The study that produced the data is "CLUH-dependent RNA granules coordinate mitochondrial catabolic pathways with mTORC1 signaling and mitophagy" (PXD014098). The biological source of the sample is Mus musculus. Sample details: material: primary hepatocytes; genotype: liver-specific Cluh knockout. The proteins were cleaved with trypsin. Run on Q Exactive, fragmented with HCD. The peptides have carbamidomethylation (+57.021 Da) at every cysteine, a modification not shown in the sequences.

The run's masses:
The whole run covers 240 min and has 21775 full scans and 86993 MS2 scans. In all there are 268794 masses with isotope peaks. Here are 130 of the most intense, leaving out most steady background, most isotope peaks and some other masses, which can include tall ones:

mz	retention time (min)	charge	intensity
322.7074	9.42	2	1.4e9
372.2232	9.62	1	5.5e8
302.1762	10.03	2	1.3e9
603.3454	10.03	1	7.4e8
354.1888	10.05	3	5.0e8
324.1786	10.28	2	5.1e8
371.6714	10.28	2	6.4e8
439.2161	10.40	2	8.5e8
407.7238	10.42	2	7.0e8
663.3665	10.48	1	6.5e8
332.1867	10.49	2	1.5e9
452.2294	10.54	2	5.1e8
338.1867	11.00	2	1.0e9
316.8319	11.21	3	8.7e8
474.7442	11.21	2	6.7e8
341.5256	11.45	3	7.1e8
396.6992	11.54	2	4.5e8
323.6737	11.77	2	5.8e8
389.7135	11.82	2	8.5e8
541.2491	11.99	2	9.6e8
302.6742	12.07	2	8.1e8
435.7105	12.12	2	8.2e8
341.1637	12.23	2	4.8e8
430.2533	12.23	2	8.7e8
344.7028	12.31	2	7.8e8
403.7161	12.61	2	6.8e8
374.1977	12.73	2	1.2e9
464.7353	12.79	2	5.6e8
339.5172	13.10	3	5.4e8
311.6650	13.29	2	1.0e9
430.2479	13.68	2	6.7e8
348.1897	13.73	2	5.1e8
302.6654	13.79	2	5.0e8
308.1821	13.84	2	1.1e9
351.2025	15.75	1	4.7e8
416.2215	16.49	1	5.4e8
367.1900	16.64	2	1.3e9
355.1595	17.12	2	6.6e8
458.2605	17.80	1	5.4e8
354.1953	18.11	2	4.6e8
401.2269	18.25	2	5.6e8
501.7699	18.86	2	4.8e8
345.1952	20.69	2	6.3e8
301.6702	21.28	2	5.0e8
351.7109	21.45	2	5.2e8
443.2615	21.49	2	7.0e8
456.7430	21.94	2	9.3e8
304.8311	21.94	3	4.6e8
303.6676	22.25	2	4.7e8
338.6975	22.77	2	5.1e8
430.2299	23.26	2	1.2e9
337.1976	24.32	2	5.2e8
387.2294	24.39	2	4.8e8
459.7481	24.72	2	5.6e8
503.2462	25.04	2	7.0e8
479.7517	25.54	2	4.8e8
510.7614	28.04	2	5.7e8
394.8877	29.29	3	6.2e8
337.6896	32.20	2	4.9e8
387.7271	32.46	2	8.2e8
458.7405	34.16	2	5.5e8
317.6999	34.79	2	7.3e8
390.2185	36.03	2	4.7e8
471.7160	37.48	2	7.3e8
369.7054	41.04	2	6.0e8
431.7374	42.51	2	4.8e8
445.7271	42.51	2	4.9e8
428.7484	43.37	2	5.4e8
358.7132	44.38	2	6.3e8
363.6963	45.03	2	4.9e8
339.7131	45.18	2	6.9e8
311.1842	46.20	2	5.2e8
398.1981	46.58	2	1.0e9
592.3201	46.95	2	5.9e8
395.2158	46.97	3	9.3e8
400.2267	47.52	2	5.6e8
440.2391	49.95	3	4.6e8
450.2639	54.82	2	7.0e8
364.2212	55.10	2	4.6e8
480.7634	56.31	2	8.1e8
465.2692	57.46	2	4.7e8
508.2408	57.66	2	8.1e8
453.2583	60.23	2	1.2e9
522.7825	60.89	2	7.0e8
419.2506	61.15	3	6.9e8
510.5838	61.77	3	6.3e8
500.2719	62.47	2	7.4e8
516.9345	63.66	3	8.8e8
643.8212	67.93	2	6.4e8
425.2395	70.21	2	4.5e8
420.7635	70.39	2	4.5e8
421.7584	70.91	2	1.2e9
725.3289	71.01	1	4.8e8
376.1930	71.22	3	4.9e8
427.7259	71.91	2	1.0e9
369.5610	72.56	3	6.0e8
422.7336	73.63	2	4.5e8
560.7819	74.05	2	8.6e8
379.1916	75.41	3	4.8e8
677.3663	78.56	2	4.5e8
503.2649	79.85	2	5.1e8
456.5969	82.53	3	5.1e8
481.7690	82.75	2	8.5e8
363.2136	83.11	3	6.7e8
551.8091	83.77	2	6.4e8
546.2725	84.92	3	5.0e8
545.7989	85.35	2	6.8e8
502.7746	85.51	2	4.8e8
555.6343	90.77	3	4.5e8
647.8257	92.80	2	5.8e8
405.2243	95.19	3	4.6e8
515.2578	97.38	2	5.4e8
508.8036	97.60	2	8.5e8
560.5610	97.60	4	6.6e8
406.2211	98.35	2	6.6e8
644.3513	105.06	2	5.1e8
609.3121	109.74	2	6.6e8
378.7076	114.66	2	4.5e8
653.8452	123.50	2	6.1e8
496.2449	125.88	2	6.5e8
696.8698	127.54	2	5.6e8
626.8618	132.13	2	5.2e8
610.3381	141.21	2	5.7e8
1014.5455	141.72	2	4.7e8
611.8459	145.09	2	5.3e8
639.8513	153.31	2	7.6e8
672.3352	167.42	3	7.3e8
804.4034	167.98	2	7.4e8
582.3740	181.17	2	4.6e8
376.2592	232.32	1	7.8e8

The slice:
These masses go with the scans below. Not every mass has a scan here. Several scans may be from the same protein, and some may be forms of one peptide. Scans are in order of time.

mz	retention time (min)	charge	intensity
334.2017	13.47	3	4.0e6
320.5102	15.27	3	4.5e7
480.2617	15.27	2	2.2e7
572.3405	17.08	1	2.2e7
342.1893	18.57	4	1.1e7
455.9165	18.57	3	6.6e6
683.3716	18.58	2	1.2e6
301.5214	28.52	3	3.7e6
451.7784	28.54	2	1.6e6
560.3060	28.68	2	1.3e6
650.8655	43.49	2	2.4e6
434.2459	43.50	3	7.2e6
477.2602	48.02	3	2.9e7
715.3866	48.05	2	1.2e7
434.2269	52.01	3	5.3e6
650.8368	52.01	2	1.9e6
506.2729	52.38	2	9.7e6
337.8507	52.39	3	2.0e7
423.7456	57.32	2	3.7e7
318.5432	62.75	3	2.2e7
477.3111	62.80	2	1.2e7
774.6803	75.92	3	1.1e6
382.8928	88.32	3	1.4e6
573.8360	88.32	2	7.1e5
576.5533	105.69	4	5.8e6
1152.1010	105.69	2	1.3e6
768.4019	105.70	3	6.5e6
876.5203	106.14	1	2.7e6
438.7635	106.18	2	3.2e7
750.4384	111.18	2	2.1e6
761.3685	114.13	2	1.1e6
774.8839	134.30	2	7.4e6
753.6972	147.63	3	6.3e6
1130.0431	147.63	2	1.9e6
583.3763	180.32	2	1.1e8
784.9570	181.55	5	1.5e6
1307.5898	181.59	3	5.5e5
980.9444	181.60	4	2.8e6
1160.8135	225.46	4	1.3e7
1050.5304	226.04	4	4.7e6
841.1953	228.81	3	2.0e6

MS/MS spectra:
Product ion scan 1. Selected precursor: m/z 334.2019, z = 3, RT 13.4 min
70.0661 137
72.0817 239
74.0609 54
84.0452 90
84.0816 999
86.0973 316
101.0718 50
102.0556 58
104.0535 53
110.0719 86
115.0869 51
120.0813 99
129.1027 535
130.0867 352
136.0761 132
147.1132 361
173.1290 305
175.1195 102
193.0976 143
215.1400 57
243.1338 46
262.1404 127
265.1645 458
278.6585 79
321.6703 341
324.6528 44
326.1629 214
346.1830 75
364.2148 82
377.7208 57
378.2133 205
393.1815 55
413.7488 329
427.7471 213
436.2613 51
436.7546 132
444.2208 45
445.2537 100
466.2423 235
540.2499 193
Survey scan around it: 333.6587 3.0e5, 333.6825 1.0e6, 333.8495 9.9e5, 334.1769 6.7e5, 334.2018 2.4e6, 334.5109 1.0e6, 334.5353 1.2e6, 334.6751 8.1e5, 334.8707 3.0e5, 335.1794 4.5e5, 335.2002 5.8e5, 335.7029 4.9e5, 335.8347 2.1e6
Ions assigned: 147.11 y(1) +K, 74.06 y(1)²⁺, 321.67 b(5)²⁺, 378.21 b(6)²⁺ +L, 427.75 b(7)²⁺ +V, 129.10 y(1)-H2O, 130.09 y(1)-NH3, 72.08 imm(V), 84.05 imm(E-H2O), 84.08 imm(K-NH3), 86.10 imm(L/I), 102.06 imm(E)
Peptide: REAERLVK [fairly high, 90%]
Source protein: NADH dehydrogenase [ubiquinone] 1 beta subcomplex subunit 11, mitochondrial (Ndufb11, O09111)

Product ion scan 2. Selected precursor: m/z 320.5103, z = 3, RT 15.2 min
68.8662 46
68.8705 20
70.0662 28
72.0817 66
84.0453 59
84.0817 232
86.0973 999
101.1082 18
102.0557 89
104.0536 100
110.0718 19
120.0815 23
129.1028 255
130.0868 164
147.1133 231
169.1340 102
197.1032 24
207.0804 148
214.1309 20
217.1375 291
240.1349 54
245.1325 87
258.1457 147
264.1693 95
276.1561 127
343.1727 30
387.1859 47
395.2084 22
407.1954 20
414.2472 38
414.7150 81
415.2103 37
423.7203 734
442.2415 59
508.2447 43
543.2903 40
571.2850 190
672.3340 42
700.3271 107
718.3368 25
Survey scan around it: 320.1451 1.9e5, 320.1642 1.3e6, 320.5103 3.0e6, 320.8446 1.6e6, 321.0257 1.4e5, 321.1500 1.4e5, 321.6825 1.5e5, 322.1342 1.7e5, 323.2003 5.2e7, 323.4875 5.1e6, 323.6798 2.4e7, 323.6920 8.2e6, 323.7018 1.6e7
Ions assigned: 147.11 y(1) +K, 276.16 y(2) +E, 395.21 y(6)²⁺, 423.72 y(7)²⁺ +G, 129.10 y(1)-H2O, 130.09 y(1)-NH3, 258.15 y(2)-H2O, 387.19 y(3)-H2O, 414.72 y(7)-H2O²⁺, 415.21 y(7)-NH3²⁺, 214.13 internal GR, 343.17 internal GRE, 442.24 internal GREV, 72.08 imm(V), 84.05 imm(E-H2O), 84.08 imm(K-NH3), 86.10 imm(L/I), 101.11 imm(K), 102.06 imm(E)
Peptide: LGREVEEK [high, 99%]
Source protein: Lon protease homolog, mitochondrial (Lonp1, Q8CGK3)

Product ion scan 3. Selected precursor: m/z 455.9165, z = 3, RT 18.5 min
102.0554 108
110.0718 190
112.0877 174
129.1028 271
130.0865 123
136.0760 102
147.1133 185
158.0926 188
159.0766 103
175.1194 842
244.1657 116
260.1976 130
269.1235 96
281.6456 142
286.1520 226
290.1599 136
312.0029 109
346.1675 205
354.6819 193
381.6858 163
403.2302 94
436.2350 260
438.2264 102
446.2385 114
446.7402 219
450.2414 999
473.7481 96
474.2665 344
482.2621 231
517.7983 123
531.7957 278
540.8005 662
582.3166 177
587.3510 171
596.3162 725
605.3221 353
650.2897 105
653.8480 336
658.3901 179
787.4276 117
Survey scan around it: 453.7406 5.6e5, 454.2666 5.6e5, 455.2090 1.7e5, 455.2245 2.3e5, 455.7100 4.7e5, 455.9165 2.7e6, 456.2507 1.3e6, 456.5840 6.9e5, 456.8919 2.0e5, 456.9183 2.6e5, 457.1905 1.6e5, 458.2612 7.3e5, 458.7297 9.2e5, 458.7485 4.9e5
Ions assigned: 175.12 y(1) +R, 403.23 y(3) +VE, 474.27 y(4) +A, 587.35 y(5) +L, 658.39 y(6) +A, 787.43 y(7) +E, 540.80 y(9)²⁺ +HR, 605.32 y(10)²⁺ +E, 286.15 b(2) +RE, 290.16 b(4)²⁺ +HR, 354.68 b(5)²⁺ +E, 446.74 b(7)²⁺ +AL, 482.26 b(8)²⁺ +A, 531.80 b(9)²⁺ +V, 596.32 b(10)²⁺ +E, 158.09 y(1)-NH3, 269.12 b(2)-NH3, 281.65 b(4)-NH3²⁺, 346.17 b(5)-NH3²⁺, 381.69 b(6)-NH3²⁺, 438.23 b(7)-NH3²⁺, 473.75 b(8)-NH3²⁺, 450.24 precursor-NH3³⁺, 102.06 imm(E), 110.07 imm(H), 112.09 imm(R-NH3)
Peptide: REHREALAVER [high, 99%]
Source protein: Lon protease homolog, mitochondrial (Lonp1, Q8CGK3)

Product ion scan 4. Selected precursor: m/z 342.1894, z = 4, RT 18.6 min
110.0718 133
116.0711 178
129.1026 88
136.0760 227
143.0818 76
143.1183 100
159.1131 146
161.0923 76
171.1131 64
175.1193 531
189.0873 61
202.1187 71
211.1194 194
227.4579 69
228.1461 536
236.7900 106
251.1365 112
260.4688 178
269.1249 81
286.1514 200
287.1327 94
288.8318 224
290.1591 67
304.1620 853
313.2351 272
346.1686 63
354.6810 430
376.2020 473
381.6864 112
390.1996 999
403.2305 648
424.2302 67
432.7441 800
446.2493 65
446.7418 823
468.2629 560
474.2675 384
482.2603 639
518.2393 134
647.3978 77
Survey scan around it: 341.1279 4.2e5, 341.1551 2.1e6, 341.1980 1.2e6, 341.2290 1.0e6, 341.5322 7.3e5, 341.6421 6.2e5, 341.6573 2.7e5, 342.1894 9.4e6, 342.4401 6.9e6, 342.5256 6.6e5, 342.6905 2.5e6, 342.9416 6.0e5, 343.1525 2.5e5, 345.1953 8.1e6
Same neutral mass as scan 3, in a different charge state and at about the same time. The peaks in common include scan 3's b(2), b(4)²⁺, b(5)²⁺, b(7)²⁺, b(8)²⁺, y(1), y(3) and y(4).
Ions assigned: 175.12 y(1) +R, 304.16 y(2) +E, 403.23 y(3) +V, 202.12 y(3)²⁺, 474.27 y(4) +A, 286.15 b(2) +RE, 290.16 b(4)²⁺ +HR, 354.68 b(5)²⁺ +E, 236.79 b(5)³⁺, 390.20 b(6)²⁺ +A, 260.47 b(6)³⁺, 446.74 b(7)²⁺ +L, 482.26 b(8)²⁺ +A, 287.13 y(2)-NH3, 269.12 b(2)-NH3, 346.17 b(5)-NH3²⁺, 381.69 b(6)-NH3²⁺, 143.12 internal AV-CO, 171.11 internal AV, 110.07 imm(H)
Peptide: REHREALAVER [high, 99%]
Source protein: Lon protease homolog, mitochondrial (Lonp1, Q8CGK3)

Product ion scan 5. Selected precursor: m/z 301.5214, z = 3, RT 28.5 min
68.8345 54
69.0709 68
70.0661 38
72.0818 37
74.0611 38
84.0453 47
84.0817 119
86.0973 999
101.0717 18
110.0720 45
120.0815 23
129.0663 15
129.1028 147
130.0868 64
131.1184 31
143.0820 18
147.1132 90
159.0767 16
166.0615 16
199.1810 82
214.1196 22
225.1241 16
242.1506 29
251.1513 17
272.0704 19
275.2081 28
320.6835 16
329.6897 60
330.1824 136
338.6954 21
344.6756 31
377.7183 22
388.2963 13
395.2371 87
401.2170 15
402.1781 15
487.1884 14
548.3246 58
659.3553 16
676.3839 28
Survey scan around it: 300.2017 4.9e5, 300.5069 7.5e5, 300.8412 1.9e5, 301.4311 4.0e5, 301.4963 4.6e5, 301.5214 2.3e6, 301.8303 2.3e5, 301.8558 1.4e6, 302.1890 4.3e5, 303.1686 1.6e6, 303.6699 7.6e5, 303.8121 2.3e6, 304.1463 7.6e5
Ions assigned: 147.11 y(1) +K, 74.06 y(1)²⁺, 275.21 y(2) +K, 388.30 y(3) +L, 548.32 y(4) +C, 676.38 y(5) +Q, 338.70 y(5)²⁺, 395.24 y(6)²⁺ +I, 129.10 y(1)-H2O, 130.09 y(1)-NH3, 659.36 y(5)-NH3, 330.18 y(5)-NH3²⁺, 199.18 a(2), 242.15 internal IQ, 84.05 imm(Q-NH3), 84.08 imm(K-NH3), 86.10 imm(L/I), 101.07 imm(Q)
Peptide: IIQCLKK [high, 99%]
Source protein: Lon protease homolog, mitochondrial (Lonp1, Q8CGK3)

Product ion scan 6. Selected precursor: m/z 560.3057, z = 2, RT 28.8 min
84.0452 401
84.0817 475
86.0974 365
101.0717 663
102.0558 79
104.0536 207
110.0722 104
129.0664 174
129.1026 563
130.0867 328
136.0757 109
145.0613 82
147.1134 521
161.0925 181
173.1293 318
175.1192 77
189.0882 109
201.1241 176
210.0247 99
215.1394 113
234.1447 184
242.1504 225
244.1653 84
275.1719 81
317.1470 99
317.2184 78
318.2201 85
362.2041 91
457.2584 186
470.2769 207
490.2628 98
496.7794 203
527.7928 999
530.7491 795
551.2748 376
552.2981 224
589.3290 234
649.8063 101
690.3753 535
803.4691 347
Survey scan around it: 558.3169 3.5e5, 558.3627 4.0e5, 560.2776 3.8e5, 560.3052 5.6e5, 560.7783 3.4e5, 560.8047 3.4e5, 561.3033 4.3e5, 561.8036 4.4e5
Ions assigned: 147.11 y(1) +K, 234.14 y(2) +S, 362.20 y(3) +Q, 490.26 y(4) +Q, 589.33 y(5) +V, 690.38 y(6) +T, 803.47 y(7) +L, 189.09 b(2) +TS, 317.15 b(3) +Q, 129.10 y(1)-H2O, 130.09 y(1)-NH3, 457.26 y(8)-H2O²⁺, 161.09 a(2), 84.05 imm(Q-NH3), 84.08 imm(K-NH3), 86.10 imm(L/I), 101.07 imm(Q)
Peptide: TSQLTVQQSK [high, 99%]
Source protein: Zinc finger CCCH domain-containing protein 11A (Zc3h11a, Q6NZF1)

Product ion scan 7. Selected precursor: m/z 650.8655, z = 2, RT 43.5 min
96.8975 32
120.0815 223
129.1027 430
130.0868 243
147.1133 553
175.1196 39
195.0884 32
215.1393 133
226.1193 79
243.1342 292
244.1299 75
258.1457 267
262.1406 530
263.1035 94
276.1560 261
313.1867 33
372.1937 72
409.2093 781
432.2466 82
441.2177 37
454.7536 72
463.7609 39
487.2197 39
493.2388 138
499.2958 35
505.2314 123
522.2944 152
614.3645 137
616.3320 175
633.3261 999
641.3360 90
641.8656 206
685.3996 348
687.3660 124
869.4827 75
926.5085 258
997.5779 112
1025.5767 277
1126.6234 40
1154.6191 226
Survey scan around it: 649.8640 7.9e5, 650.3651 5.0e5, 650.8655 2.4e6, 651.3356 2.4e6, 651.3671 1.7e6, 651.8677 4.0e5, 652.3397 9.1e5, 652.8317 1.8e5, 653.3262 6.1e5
Ions assigned: 147.11 y(1) +K, 276.16 y(2) +E, 432.25 y(4) +GV, 616.33 y(6) +PS, 687.37 y(7) +A, 614.36 b(6), 685.40 b(7) +A, 869.48 b(9) +PS, 926.51 b(10) +G, 463.76 b(10)²⁺, 1025.58 b(11) +V, 1154.62 b(12) +E, 129.10 y(1)-H2O, 130.09 y(1)-NH3, 258.15 y(2)-H2O, 454.75 b(10)-H2O²⁺, 997.58 a(11), 1126.62 a(12), 641.87 precursor-H2O²⁺, 226.12 internal SGV-H2O, 244.13 internal SGV
Peptide: SSRAVIAPSGVEK [high, 99%]
Source protein: NADH dehydrogenase [ubiquinone] 1 beta subcomplex subunit 11, mitochondrial (Ndufb11, O09111)

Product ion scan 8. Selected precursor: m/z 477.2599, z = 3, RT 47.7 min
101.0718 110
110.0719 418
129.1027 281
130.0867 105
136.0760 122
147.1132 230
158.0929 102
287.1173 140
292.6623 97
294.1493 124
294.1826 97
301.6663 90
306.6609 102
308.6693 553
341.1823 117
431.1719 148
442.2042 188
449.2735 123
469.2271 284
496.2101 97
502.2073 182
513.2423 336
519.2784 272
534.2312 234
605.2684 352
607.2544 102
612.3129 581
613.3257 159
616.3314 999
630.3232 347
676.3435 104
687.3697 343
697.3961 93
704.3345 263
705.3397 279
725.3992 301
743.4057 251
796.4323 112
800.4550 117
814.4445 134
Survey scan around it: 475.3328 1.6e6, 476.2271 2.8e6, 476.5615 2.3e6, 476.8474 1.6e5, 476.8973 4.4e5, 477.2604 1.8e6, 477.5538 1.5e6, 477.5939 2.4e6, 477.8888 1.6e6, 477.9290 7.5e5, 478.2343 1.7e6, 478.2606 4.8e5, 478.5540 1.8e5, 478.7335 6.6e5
Compared with scan 7, the neutral mass is about 129.04 Da heavier. The peaks in common include scan 7's y(1), y(6) and y(7). Shifted by that mass: scan 7's b(6) to 743.41 (b(7) here), b(7) to 814.44 (b(8) here).
Ions assigned: 147.11 y(1) +K, 519.28 y(5), 616.33 y(6) +P, 308.67 y(6)²⁺, 687.37 y(7) +A, 800.46 y(8) +I, 630.32 b(6), 743.41 b(7) +I, 814.44 b(8) +A, 129.10 y(1)-H2O, 130.09 y(1)-NH3, 442.20 b(4)-H2O, 513.24 b(5)-H2O, 612.31 b(6)-H2O, 306.66 b(6)-H2O²⁺, 725.40 b(7)-H2O, 796.43 b(8)-H2O, 341.18 internal PSGV
Peptide: ESSRAVIAPSGVEK [fairly high, 90%]
Source protein: NADH dehydrogenase [ubiquinone] 1 beta subcomplex subunit 11, mitochondrial (Ndufb11, O09111)

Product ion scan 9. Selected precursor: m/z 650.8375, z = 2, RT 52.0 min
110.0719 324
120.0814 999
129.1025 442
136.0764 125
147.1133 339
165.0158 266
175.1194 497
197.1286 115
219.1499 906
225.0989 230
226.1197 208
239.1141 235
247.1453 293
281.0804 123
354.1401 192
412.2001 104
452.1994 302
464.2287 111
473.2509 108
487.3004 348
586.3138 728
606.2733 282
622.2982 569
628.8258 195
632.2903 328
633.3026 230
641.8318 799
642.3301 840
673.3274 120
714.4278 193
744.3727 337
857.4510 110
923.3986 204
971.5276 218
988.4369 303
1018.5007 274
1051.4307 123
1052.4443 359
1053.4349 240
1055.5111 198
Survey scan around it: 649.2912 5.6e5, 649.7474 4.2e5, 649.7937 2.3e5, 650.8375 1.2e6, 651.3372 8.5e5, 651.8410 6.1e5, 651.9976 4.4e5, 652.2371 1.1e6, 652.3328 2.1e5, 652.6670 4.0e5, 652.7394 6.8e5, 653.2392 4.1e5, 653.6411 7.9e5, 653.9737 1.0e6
Ions assigned: 175.12 y(1) +R, 673.33 y(5), 744.37 y(6) +A, 857.45 y(7) +I, 586.31 y(10)²⁺ +SAR, 1055.51 b(9), 641.83 precursor-H2O²⁺, 642.33 precursor-NH3²⁺, 136.08 imm(Y)
Peptide: ESARIAYTYAR [high, 99%]
Source protein: Lon protease homolog, mitochondrial (Lonp1, Q8CGK3)

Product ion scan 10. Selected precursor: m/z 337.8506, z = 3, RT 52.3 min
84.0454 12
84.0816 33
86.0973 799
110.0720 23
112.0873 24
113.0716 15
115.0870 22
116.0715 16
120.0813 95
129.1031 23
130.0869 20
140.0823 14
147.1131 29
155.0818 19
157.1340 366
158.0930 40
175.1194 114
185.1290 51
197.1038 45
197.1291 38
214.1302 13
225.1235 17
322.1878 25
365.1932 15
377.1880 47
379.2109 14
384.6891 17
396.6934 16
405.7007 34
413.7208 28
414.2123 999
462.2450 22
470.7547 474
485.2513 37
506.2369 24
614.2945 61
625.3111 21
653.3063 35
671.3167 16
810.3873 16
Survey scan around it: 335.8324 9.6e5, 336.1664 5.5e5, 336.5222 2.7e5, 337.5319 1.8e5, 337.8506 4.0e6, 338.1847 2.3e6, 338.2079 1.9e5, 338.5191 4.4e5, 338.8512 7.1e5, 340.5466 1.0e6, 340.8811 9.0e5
Ions assigned: 175.12 y(1) +R, 322.19 y(2) +F, 485.25 y(3) +Y, 614.29 y(4) +E, 414.21 y(6)²⁺ +GR, 470.75 y(7)²⁺ +L, 185.13 b(2) +AL, 158.09 y(1)-NH3, 377.19 y(5)-NH3²⁺, 810.39 y(6)-NH3, 405.70 y(6)-NH3²⁺, 462.25 y(7)-NH3²⁺, 157.13 a(2), 214.13 internal GR, 506.24 internal GREY, 84.05 imm(E-H2O), 86.10 imm(L/I), 112.09 imm(R-NH3), 120.08 imm(F)
Peptide: ALGREYFR [high, 99%]
Source protein: Lon protease homolog, mitochondrial (Lonp1, Q8CGK3)

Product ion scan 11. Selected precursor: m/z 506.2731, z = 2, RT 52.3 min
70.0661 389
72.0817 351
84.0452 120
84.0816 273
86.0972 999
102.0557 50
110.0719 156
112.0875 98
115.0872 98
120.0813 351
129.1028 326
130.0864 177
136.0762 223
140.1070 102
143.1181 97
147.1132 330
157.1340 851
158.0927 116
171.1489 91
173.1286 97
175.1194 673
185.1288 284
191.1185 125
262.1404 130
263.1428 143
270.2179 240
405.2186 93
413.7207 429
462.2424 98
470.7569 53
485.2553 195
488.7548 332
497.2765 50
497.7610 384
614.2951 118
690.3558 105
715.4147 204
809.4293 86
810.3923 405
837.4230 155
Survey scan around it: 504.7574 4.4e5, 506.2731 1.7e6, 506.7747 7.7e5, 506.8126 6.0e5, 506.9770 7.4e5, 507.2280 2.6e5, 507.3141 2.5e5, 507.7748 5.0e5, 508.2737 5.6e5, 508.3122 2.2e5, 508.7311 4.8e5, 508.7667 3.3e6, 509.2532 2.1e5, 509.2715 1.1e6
The same neutral mass as scan 10, at another charge and at about the same time. The peaks in common include scan 10's b(2), y(1), y(3), y(4) and y(7)²⁺.
Ions assigned: 175.12 y(1) +R, 485.26 y(3) +YF, 614.30 y(4) +E, 470.76 y(7)²⁺ +LGR, 185.13 b(2) +AL, 690.36 b(6), 837.42 b(7) +F, 158.09 y(1)-NH3, 810.39 y(6)-NH3, 462.24 y(7)-NH3²⁺, 191.12 b(4)-NH3²⁺, 157.13 a(2), 809.43 a(7), 497.28 precursor-H2O²⁺, 497.76 precursor-NH3²⁺, 84.05 imm(E-H2O), 86.10 imm(L/I), 102.06 imm(E), 112.09 imm(R-NH3), 120.08 imm(F), 136.08 imm(Y)
Peptide: ALGREYFR [high, 99%]
Source protein: Lon protease homolog, mitochondrial (Lonp1, Q8CGK3)

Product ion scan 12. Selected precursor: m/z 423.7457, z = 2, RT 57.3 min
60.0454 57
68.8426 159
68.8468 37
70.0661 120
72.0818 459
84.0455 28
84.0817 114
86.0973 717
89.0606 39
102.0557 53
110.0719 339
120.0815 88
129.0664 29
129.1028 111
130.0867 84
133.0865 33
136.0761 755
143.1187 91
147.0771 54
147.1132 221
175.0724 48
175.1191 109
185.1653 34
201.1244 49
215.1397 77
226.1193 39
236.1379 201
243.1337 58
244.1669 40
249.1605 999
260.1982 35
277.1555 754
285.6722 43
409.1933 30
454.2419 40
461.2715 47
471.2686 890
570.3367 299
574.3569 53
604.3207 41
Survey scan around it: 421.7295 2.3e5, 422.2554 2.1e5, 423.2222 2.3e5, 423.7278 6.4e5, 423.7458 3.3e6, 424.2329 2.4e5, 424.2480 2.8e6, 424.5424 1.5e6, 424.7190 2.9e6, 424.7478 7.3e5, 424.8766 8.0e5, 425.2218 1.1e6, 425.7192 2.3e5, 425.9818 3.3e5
Ions assigned: 175.12 y(1) +R, 471.27 y(4) +PQA, 236.14 y(4)²⁺, 570.34 y(5) +V, 285.67 y(5)²⁺, 277.16 b(2) +YL, 454.24 y(4)-NH3, 249.16 a(2), 226.12 internal PQ, 70.07 imm(P), 72.08 imm(V), 84.05 imm(Q-NH3), 86.10 imm(L/I), 136.08 imm(Y)
Peptide: YLVPQAR [medium, 80%] / none of these [very low, 20%]
Source protein: Lon protease homolog, mitochondrial (Lonp1, Q8CGK3), if the peptide is right

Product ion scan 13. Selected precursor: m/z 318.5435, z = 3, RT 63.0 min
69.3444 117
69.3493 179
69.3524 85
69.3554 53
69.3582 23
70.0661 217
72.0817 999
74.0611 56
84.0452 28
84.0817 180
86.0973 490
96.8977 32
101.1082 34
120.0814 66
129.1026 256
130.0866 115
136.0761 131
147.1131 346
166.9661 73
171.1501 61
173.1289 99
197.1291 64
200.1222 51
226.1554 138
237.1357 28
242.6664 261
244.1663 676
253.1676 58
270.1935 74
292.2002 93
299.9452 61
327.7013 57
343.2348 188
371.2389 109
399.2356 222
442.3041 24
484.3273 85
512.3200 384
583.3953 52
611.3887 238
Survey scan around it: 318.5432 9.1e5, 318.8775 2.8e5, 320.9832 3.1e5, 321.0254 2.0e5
Ions assigned: 147.11 y(1) +K, 74.06 y(1)²⁺, 244.17 y(2) +P, 343.23 y(3) +V, 442.30 y(4) +V, 270.19 b(2) +LR, 399.24 b(3) +E, 200.12 b(3)²⁺, 512.32 b(4) +L, 611.39 b(5) +V, 129.10 y(1)-H2O, 130.09 y(1)-NH3, 226.16 y(2)-H2O, 253.17 b(2)-NH3, 371.24 a(3), 484.33 a(4), 583.40 a(5), 197.13 internal VP, 70.07 imm(P), 72.08 imm(V), 84.05 imm(E-H2O), 84.08 imm(K-NH3), 86.10 imm(L/I), 101.11 imm(K)
Peptide: LRELVVPK [high, 99%]
Source protein: Lon protease homolog, mitochondrial (Lonp1, Q8CGK3)

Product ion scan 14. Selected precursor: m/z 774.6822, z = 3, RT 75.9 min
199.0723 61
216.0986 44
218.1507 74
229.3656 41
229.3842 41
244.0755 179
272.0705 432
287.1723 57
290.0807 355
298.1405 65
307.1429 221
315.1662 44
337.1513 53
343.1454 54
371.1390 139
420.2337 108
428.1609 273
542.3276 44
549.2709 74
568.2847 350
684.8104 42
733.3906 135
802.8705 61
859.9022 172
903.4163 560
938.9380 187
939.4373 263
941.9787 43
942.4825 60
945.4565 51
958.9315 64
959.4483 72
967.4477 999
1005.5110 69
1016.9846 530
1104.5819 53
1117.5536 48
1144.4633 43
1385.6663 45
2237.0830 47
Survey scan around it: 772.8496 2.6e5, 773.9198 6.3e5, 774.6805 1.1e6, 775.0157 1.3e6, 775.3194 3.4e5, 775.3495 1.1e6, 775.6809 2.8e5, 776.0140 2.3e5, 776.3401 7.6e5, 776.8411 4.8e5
Ions assigned: 307.14 y(2) +CK, 420.23 y(3) +L, 549.27 y(4) +E, 733.39 y(6) +AI, 802.87 y(13)²⁺, 859.90 y(14)²⁺ +N, 903.42 y(15)²⁺ +S, 938.94 y(16)²⁺ +A, 967.45 y(17)²⁺ +G, 1016.98 y(18)²⁺ +V, 290.08 b(2) +EC, 958.93 y(17)-NH3²⁺, 272.07 b(2)-H2O, 371.14 b(3)-H2O, 428.16 b(4)-H2O, 216.10 internal GAS, 315.17 internal VGAS, 939.44 y(16)²⁺+i
Peptide: ECVGASNQNCRTPDAIELCK [high, 99%]
Source protein: Acetyl-coenzyme A transporter 1 (Slc33a1, Q99J27)

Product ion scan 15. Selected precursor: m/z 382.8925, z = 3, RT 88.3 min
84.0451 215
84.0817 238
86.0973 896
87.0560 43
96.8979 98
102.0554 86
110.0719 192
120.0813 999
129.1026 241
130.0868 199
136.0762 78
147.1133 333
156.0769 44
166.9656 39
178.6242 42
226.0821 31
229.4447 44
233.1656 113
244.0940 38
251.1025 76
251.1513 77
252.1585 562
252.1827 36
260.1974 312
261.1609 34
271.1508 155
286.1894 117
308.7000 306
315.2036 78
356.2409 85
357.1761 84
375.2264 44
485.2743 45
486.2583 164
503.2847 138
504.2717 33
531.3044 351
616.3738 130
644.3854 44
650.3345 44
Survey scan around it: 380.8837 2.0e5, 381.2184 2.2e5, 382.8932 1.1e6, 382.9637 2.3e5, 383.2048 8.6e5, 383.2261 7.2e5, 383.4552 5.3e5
Ions assigned: 147.11 y(1) +K, 260.20 y(2) +I, 375.23 y(3) +D, 503.28 y(4) +Q, 616.37 y(5) +L, 271.15 b(3) +GGR, 531.30 b(5) +IF, 644.39 b(6) +L, 129.10 y(1)-H2O, 130.09 y(1)-NH3, 485.27 y(4)-H2O, 486.26 y(4)-NH3, 87.06 a(2), 233.17 internal IF-CO, 244.09 internal QD, 261.16 internal IF, 357.18 internal LQD, 84.05 imm(Q-NH3), 84.08 imm(K-NH3), 86.10 imm(L/I), 120.08 imm(F)
Peptide: GGRIFLQDIK [high, 99%]
Source protein: Ferritin heavy chain (Fth1, P09528)

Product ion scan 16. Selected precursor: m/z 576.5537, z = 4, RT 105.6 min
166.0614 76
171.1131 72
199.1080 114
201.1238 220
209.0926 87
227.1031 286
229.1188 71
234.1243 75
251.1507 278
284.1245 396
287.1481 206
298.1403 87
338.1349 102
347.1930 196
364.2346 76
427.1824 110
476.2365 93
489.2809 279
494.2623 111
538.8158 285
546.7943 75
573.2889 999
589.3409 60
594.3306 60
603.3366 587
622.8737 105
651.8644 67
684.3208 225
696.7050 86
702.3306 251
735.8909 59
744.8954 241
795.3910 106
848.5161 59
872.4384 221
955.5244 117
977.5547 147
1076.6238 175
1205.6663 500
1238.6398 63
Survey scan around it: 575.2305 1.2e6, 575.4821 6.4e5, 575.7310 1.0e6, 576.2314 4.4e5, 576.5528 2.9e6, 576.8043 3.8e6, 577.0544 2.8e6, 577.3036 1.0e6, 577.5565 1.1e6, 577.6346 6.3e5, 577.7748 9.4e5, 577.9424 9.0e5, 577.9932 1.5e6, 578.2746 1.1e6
Ions assigned: 347.19 y(3) +AEK, 476.24 y(4) +E, 573.29 y(5) +P, 287.15 y(5)²⁺, 702.33 y(6) +E, 872.44 y(8) +GL, 251.15 b(2) +IH, 364.23 b(3) +I, 848.52 b(7), 977.55 b(8) +E, 489.28 b(8)²⁺, 1076.62 b(9) +V, 538.82 b(9)²⁺, 1205.67 b(10) +E, 603.34 b(10)²⁺, 651.86 b(11)²⁺ +P, 744.90 b(13)²⁺ +EG, 684.32 y(6)-H2O, 594.33 b(10)-H2O²⁺, 735.89 b(13)-H2O²⁺, 171.11 internal GL, 199.11 internal EP-CO, 201.12 internal IS, 209.09 internal EP-H2O, 227.10 internal EP, 229.12 internal EV, 284.12 internal PEG, 298.14 internal PEA, 427.18 internal EPEA
Peptide: IHISRQLEVEPEGLEPEAEK [high, 99%]
Source protein: Lon protease homolog, mitochondrial (Lonp1, Q8CGK3)

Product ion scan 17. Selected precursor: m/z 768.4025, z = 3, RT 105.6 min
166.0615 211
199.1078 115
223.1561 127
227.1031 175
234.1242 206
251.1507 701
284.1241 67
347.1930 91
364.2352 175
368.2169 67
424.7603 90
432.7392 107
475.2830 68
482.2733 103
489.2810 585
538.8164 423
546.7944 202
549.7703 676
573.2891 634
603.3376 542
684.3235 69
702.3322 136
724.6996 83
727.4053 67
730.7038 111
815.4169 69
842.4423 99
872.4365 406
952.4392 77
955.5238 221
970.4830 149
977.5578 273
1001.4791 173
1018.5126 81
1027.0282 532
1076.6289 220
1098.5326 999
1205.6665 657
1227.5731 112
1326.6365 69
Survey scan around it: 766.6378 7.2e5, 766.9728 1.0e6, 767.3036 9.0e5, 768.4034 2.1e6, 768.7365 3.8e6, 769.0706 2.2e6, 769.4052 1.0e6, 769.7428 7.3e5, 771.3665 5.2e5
Same neutral mass as scan 16, at another charge and at about the same time. Shared peaks include that scan's b(9), b(9)²⁺, b(10), b(10)²⁺, y(3), y(5), y(6) and y(8).
Ions assigned: 347.19 y(3) +AEK, 573.29 y(5) +PE, 702.33 y(6) +E, 815.42 y(7) +L, 872.44 y(8) +G, 1001.48 y(9) +E, 1098.53 y(10) +P, 549.77 y(10)²⁺, 1227.57 y(11) +E, 1326.64 y(12) +V, 970.48 y(17)²⁺, 1027.03 y(18)²⁺ +I, 730.70 y(19)³⁺ +H, 251.15 b(2) +IH, 364.24 b(3) +I, 368.22 b(6)²⁺ +SRQ, 424.76 b(7)²⁺ +L, 977.56 b(8) +E, 489.28 b(8)²⁺, 1076.63 b(9) +V, 538.82 b(9)²⁺, 1205.67 b(10) +E, 603.34 b(10)²⁺, 684.32 y(6)-H2O, 1018.51 y(18)-NH3²⁺, 223.16 a(2), 199.11 internal EP-CO, 227.10 internal EP, 284.12 internal PEG
Peptide: IHISRQLEVEPEGLEPEAEK [high, 99%]
Source protein: Lon protease homolog, mitochondrial (Lonp1, Q8CGK3)

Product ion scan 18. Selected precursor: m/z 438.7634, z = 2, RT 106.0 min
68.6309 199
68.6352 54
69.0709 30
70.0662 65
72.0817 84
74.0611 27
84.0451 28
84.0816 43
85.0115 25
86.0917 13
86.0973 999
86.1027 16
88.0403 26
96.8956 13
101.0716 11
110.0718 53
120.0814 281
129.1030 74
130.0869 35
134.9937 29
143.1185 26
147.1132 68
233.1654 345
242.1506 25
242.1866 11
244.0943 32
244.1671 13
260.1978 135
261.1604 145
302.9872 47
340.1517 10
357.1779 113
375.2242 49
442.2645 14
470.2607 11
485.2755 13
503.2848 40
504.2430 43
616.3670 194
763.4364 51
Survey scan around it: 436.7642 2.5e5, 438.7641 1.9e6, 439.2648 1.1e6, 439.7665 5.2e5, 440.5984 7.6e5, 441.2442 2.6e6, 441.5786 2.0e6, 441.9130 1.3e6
Compared with scan 15, this peptide measures about 270.14 Da lighter. Shared peaks include scan 15's y(1), y(2), y(3), y(4) and y(5). Moved by the same mass: scan 15's b(5) to 261.16 (b(2) here).
Ions assigned: 147.11 y(1) +K, 260.20 y(2) +I, 375.22 y(3) +D, 503.28 y(4) +Q, 616.37 y(5) +L, 763.44 y(6) +F, 261.16 b(2) +IF, 129.10 y(1)-H2O, 130.09 y(1)-NH3, 242.19 y(2)-H2O, 485.28 b(4)-NH3, 233.17 a(2), 242.15 internal LQ, 244.09 internal QD, 357.18 internal LQD, 470.26 internal LQDI, 504.24 internal FLQD, 84.05 imm(Q-NH3), 84.08 imm(K-NH3), 86.10 imm(L/I), 88.04 imm(D), 101.07 imm(Q), 120.08 imm(F)
Peptide: IFLQDIK [high, 99%]
Source protein: Ferritin heavy chain (Fth1, P09528)

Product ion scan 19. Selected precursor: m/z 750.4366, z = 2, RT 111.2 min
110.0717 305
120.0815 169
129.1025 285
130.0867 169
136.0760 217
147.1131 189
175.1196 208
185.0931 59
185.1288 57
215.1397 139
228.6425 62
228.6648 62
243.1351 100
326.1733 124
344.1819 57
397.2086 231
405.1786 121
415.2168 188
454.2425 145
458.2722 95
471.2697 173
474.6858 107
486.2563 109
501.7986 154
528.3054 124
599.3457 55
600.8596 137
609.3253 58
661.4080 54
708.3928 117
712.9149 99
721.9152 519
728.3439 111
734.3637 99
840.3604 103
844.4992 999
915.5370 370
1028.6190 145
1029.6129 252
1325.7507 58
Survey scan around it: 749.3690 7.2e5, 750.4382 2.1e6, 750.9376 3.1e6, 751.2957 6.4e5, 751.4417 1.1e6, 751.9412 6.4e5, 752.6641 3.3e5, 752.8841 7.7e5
Ions assigned: 175.12 y(1) +R, 471.27 y(4) +PQA, 501.80 y(8)²⁺, 185.13 b(2) +LA, 1029.61 b(9), 1325.75 b(12) +PQA, 454.24 y(4)-NH3, 136.08 imm(Y)
Peptide: LAIAERYLVPQAR [fairly high, 90%]
Source protein: Lon protease homolog, mitochondrial (Lonp1, Q8CGK3)

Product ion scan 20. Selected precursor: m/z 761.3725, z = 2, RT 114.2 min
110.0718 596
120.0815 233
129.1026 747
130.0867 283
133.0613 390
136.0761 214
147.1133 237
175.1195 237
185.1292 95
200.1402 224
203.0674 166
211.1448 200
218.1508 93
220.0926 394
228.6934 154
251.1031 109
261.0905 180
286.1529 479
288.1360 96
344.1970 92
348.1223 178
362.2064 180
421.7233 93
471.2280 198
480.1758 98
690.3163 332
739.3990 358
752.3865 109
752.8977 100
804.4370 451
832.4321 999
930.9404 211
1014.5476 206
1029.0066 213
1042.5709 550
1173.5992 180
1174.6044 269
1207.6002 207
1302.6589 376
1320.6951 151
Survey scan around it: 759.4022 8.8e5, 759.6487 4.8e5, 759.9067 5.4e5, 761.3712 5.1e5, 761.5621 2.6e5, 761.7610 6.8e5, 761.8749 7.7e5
Ions assigned: 133.06 y(1) +N, 220.09 y(2) +S, 480.18 y(4) +ME, 690.32 y(6) +PI, 832.43 b(7), 1042.57 b(9) +PI, 1173.60 b(10) +M, 1302.66 b(11) +E, 203.07 y(2)-NH3, 804.44 a(7), 348.12 internal MES, 471.23 internal PIME, 136.08 imm(Y)
Peptide: YREVNGLPIMESN [fairly high, 90%]
Source protein: NADH dehydrogenase [ubiquinone] 1 beta subcomplex subunit 11, mitochondrial (Ndufb11, O09111)

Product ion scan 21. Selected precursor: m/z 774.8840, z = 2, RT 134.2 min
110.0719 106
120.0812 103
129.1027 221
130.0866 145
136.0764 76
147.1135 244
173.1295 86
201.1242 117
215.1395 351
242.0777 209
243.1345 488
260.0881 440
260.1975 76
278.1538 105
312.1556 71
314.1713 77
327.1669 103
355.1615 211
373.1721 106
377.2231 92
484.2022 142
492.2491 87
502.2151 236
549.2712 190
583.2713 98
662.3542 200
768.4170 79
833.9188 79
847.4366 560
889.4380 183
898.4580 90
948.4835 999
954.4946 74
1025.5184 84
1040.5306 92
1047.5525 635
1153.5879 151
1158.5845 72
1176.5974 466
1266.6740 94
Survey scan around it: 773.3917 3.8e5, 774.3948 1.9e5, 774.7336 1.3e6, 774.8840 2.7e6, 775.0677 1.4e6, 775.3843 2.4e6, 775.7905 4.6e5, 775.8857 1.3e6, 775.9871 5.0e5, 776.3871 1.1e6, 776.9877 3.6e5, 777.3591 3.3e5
Ions assigned: 147.11 y(1) +K, 278.15 y(2) +M, 377.22 y(3) +V, 492.25 y(4) +D, 549.27 y(5) +G, 662.35 y(6) +L, 847.44 y(8) +GQ, 948.48 y(9) +T, 1047.55 y(10) +V, 1176.60 y(11) +E, 260.09 b(3) +DGS, 373.17 b(4) +L, 502.22 b(5) +E, 129.10 y(1)-H2O, 130.09 y(1)-NH3, 1158.58 y(11)-H2O, 242.08 b(3)-H2O, 355.16 b(4)-H2O, 484.20 b(5)-H2O, 583.27 b(6)-H2O, 173.13 internal SL-CO, 201.12 internal SL, 215.14 internal LE-CO, 243.13 internal LE
Peptide: DGSLEVTGQLGDVMK [high, 99%]
Source protein: Lon protease homolog, mitochondrial (Lonp1, Q8CGK3)

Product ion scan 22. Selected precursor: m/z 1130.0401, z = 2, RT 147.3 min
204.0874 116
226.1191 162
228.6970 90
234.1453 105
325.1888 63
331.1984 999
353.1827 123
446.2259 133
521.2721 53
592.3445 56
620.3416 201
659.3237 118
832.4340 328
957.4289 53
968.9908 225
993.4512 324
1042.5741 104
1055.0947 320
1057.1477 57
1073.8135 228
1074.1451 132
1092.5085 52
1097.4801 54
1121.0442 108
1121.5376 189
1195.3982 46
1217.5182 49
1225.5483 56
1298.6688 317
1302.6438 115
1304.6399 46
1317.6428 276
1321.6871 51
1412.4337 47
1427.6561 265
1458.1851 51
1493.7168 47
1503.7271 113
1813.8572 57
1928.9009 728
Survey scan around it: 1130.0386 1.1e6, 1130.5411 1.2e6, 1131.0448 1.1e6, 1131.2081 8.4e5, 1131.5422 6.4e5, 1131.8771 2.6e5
Relative to scan 20, this peptide measures about 737.34 Da heavier. Recurring here: that scan's b(7), b(9) and b(11). Moved by the same mass: scan 20's y(2) to 957.43 (y(8) here), y(4) to 1217.52 (y(10) here), y(6) to 1427.66 (y(12) here).
Ions assigned: 234.15 y(2) +SK, 331.20 y(3) +P, 446.23 y(4) +D, 957.43 y(8), 1217.52 y(10) +ME, 1427.66 y(12) +PI, 832.43 b(7), 1042.57 b(9) +PI, 1302.64 b(11) +ME, 1503.73 b(13) +SN, 1813.86 b(15) +YF, 1928.90 b(16) +D, 1121.04 precursor-H2O²⁺, 1121.54 precursor-NH3²⁺
Peptide: YREVNGLPIMESNYFDPSK [fairly high, 90%]
Source protein: NADH dehydrogenase [ubiquinone] 1 beta subcomplex subunit 11, mitochondrial (Ndufb11, O09111)

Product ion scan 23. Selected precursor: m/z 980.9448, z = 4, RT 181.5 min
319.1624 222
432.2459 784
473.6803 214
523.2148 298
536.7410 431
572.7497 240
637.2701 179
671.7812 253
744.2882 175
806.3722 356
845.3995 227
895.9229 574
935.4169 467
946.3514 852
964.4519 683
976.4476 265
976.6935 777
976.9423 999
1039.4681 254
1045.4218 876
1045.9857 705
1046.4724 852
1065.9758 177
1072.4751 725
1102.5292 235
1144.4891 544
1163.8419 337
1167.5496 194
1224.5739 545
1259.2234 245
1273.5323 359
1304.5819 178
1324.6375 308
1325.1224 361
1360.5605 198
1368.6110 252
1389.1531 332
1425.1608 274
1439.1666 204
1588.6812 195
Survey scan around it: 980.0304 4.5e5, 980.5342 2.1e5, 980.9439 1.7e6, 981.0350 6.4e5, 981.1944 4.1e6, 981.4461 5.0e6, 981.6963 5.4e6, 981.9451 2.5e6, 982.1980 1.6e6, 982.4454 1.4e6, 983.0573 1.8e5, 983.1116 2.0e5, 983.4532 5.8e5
Ions assigned: 319.16 y(3) +GDK, 432.25 y(4) +L, 806.37 y(7) +MQD, 935.42 y(8) +E, 1072.48 y(9) +H, 536.74 y(9)²⁺, 845.40 y(15)²⁺, 895.92 y(16)²⁺ +T, 964.45 y(17)²⁺ +H, 1045.99 y(18)²⁺ +Y, 1102.53 y(19)²⁺ +I, 1224.57 y(21)²⁺ +DE, 1324.64 y(23)²⁺ +SL, 1389.15 y(24)²⁺ +E, 744.29 b(6), 946.35 b(8) +SD, 473.68 b(8)²⁺, 1045.42 b(9) +V, 523.21 b(9)²⁺, 1144.49 b(10) +V, 572.75 b(10)²⁺, 1273.53 b(11) +E, 637.27 b(11)²⁺, 1360.56 b(12) +S, 1588.68 b(14) +LD, 1065.98 b(18)²⁺, 1304.58 b(23)²⁺, 1368.61 b(24)²⁺ +Q, 1425.16 b(25)²⁺ +I, 1163.84 b(30)³⁺, 1167.55 y(10)-H2O, 671.78 b(12)-H2O²⁺, 976.45 precursor-H2O⁴⁺, 976.69 precursor-NH3⁴⁺, 976.94 precursor-NH3⁴⁺+i
Peptide: RDDNNESDVVESLDEIYHTGTFAQIHEMQDLGDK [high, 99%]
Source protein: Lon protease homolog, mitochondrial (Lonp1, Q8CGK3)

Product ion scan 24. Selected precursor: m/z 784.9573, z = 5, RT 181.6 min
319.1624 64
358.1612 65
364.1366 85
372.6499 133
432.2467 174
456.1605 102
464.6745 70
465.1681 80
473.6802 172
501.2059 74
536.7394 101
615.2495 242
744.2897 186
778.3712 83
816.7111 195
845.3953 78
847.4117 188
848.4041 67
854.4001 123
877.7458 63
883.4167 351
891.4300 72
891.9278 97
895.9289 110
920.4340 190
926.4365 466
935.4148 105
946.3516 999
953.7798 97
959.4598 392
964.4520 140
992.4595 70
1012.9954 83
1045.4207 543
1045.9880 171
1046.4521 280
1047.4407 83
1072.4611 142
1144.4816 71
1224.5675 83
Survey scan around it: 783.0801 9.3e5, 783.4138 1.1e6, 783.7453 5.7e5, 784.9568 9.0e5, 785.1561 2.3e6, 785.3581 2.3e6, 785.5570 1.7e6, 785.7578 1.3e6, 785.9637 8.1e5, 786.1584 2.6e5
Same neutral mass as scan 23, in a different charge state and at about the same time. Recurring here: that scan's y(8), y(9), y(9)²⁺, y(15)²⁺, y(16)²⁺, y(17)²⁺, y(18)²⁺ and y(21)²⁺.
Ions assigned: 319.16 y(3) +GDK, 432.25 y(4) +L, 935.41 y(8), 1072.46 y(9) +H, 536.74 y(9)²⁺, 358.16 y(9)³⁺, 845.40 y(15)²⁺, 895.93 y(16)²⁺ +T, 964.45 y(17)²⁺ +H, 1045.99 y(18)²⁺ +Y, 778.37 y(20)³⁺ +EI, 1224.57 y(21)²⁺ +D, 816.71 y(21)³⁺, 854.40 y(22)³⁺ +L, 883.42 y(23)³⁺ +S, 926.44 y(24)³⁺ +E, 959.46 y(25)³⁺ +V, 992.46 y(26)³⁺ +V, 501.21 b(4), 615.25 b(5) +N, 744.29 b(6) +E, 372.65 b(6)²⁺, 946.35 b(8) +SD, 473.68 b(8)²⁺, 1045.42 b(9) +V, 1144.48 b(10) +V, 364.14 b(6)-NH3²⁺, 464.67 b(8)-H2O²⁺, 465.17 b(8)-NH3²⁺
Peptide: RDDNNESDVVESLDEIYHTGTFAQIHEMQDLGDK [high, 99%]
Source protein: Lon protease homolog, mitochondrial (Lonp1, Q8CGK3)

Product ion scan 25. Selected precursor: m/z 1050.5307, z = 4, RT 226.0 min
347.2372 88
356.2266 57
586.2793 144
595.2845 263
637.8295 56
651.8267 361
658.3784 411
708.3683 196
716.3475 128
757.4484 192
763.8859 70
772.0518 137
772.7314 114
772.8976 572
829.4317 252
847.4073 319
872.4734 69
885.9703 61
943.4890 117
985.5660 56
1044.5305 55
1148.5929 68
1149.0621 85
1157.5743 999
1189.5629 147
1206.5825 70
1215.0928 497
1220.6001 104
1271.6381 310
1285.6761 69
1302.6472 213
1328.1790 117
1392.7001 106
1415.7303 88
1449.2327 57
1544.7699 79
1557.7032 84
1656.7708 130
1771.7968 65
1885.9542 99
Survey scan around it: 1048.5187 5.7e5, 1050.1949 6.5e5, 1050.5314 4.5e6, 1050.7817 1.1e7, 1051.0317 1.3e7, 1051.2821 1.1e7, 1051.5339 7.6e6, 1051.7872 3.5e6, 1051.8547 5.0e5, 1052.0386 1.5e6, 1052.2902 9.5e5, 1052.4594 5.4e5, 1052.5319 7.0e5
Ions assigned: 658.38 y(6), 757.45 y(7) +V, 872.47 y(8) +D, 985.57 y(9) +L, 1285.68 y(11) +HY, 1044.53 y(18)²⁺, 1157.57 y(20)²⁺ +PE, 772.05 y(20)³⁺, 1215.09 y(21)²⁺ +D, 1271.64 y(22)²⁺ +L, 1328.18 y(23)²⁺ +L, 1392.70 y(24)²⁺ +E, 1449.23 y(25)²⁺ +L, 847.41 b(8), 1189.56 b(12), 595.28 b(12)²⁺, 1302.65 b(13) +L, 651.83 b(13)²⁺, 1415.73 b(14) +L, 708.37 b(14)²⁺, 1544.77 b(15) +E, 772.90 b(15)²⁺, 829.43 b(16)²⁺ +L, 885.97 b(17)²⁺ +L, 1885.95 b(18) +D, 943.49 b(18)²⁺, 1149.06 y(20)-NH3²⁺, 1206.58 y(21)-NH3²⁺, 586.28 b(12)-H2O²⁺, 763.89 b(15)-H2O²⁺
Peptide: IGRGYQGDPSSALLELLDPEQNANFLDHYLDVPVDLSK [fairly high, 90%]
Source protein: Lon protease homolog, mitochondrial (Lonp1, Q8CGK3)

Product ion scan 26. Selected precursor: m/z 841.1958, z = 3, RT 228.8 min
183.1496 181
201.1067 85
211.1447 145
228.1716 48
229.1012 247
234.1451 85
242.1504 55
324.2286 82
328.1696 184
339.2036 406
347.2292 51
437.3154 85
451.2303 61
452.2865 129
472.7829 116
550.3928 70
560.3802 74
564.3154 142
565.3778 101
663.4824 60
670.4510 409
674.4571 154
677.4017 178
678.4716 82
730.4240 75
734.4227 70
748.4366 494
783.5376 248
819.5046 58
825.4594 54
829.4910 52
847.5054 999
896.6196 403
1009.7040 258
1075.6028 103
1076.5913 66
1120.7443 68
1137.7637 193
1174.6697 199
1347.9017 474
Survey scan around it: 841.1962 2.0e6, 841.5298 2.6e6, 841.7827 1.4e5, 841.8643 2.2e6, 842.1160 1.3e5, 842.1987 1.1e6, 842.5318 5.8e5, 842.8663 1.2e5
Ions assigned: 234.15 y(2) +SK, 347.23 y(3) +I, 670.45 y(6) +PLL, 783.54 y(7) +L, 896.62 y(8) +I, 1009.70 y(9) +I, 1137.76 y(10) +Q, 1347.90 y(12) +PL, 674.46 y(12)²⁺, 451.23 b(4), 564.32 b(5) +L, 677.40 b(6) +L, 339.20 b(6)²⁺, 748.44 b(7) +A, 847.51 b(8) +V, 472.78 b(9)²⁺ +P, 1075.60 b(10) +M, 1174.67 b(11) +V, 1120.74 y(10)-NH3, 560.38 y(10)-H2O²⁺, 730.42 b(7)-H2O, 829.49 b(8)-H2O, 183.15 internal PL-CO, 201.11 internal PM-CO, 211.14 internal PL, 229.10 internal PM, 242.15 internal LQ, 324.23 internal ILP, 328.17 internal VPM, 437.32 internal IILP, 452.29 internal PLQI
Peptide: EHLALLAVPMVPLQIILPLLISK [fairly high, 90%]
Source protein: Acetyl-coenzyme A transporter 1 (Slc33a1, Q99J27)

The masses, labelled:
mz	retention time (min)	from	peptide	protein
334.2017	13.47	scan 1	REAERLVK	Ndufb11
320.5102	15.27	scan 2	LGREVEEK	Lonp1
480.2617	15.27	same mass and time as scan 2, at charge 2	LGREVEEK	Lonp1
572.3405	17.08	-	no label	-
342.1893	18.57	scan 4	REHREALAVER	Lonp1
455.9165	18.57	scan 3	REHREALAVER	Lonp1
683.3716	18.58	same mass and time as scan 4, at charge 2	REHREALAVER	Lonp1
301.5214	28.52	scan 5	IIQCLKK	Lonp1
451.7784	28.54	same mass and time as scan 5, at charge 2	IIQCLKK	Lonp1
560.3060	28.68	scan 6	TSQLTVQQSK	Zc3h11a
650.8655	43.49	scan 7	SSRAVIAPSGVEK	Ndufb11
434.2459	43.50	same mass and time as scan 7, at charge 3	SSRAVIAPSGVEK	Ndufb11
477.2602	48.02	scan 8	ESSRAVIAPSGVEK	Ndufb11
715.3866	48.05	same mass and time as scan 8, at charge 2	ESSRAVIAPSGVEK	Ndufb11
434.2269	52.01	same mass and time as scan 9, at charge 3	ESARIAYTYAR	Lonp1
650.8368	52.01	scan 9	ESARIAYTYAR	Lonp1
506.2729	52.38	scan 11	ALGREYFR	Lonp1
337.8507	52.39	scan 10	ALGREYFR	Lonp1
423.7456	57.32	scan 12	YLVPQAR (uncertain)	Lonp1, if the peptide is right
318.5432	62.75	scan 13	LRELVVPK	Lonp1
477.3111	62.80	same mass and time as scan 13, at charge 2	LRELVVPK	Lonp1
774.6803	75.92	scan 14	ECVGASNQNCRTPDAIELCK	Slc33a1
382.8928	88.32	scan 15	GGRIFLQDIK	Fth1
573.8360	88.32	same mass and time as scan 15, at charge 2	GGRIFLQDIK	Fth1
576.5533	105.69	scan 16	IHISRQLEVEPEGLEPEAEK	Lonp1
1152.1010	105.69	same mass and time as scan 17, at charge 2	IHISRQLEVEPEGLEPEAEK	Lonp1
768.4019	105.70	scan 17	IHISRQLEVEPEGLEPEAEK	Lonp1
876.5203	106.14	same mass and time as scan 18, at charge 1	IFLQDIK	Fth1
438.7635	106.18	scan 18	IFLQDIK	Fth1
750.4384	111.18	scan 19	LAIAERYLVPQAR	Lonp1
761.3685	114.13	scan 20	YREVNGLPIMESN	Ndufb11
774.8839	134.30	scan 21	DGSLEVTGQLGDVMK	Lonp1
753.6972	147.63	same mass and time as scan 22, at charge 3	YREVNGLPIMESNYFDPSK	Ndufb11
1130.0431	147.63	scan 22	YREVNGLPIMESNYFDPSK	Ndufb11
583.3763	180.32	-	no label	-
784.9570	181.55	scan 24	RDDNNESDVVESLDEIYHTGTFAQIHEMQDLGDK	Lonp1
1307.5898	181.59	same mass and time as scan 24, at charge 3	RDDNNESDVVESLDEIYHTGTFAQIHEMQDLGDK	Lonp1
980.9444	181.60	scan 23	RDDNNESDVVESLDEIYHTGTFAQIHEMQDLGDK	Lonp1
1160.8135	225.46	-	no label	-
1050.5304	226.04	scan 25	IGRGYQGDPSSALLELLDPEQNANFLDHYLDVPVDLSK	Lonp1
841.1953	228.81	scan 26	EHLALLAVPMVPLQIILPLLISK	Slc33a1

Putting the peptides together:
- Scans 1, 7, 8, 20 and 22: 5 peptides of NADH dehydrogenase [ubiquinone] 1 beta subcomplex subunit 11, mitochondrial (Ndufb11, O09111). These scans cover residues 30-43 and 118-144 of its 151 residues.
- Scans 2, 3, 4, 5, 9, 10, 11, 13, 16, 17, 19, 21, 23, 24 and 25: 11 peptides of Lon protease homolog, mitochondrial (Lonp1, Q8CGK3). These scans cover residues 158-191, 202-221, 368-375, 414-421, 528-535, 562-568, 584-621, 656-668, 786-811 and 939-949 of its 949 residues. Scan 12 may belong here too.
- Scans 14 and 26: 2 peptides of Acetyl-coenzyme A transporter 1 (Slc33a1, Q99J27). These scans cover residues 344-366 and 479-498 of its 550 residues.
- Scans 15 and 18: 2 peptides of Ferritin heavy chain (Fth1, P09528). These scans cover residues 78-87 of its 182 residues.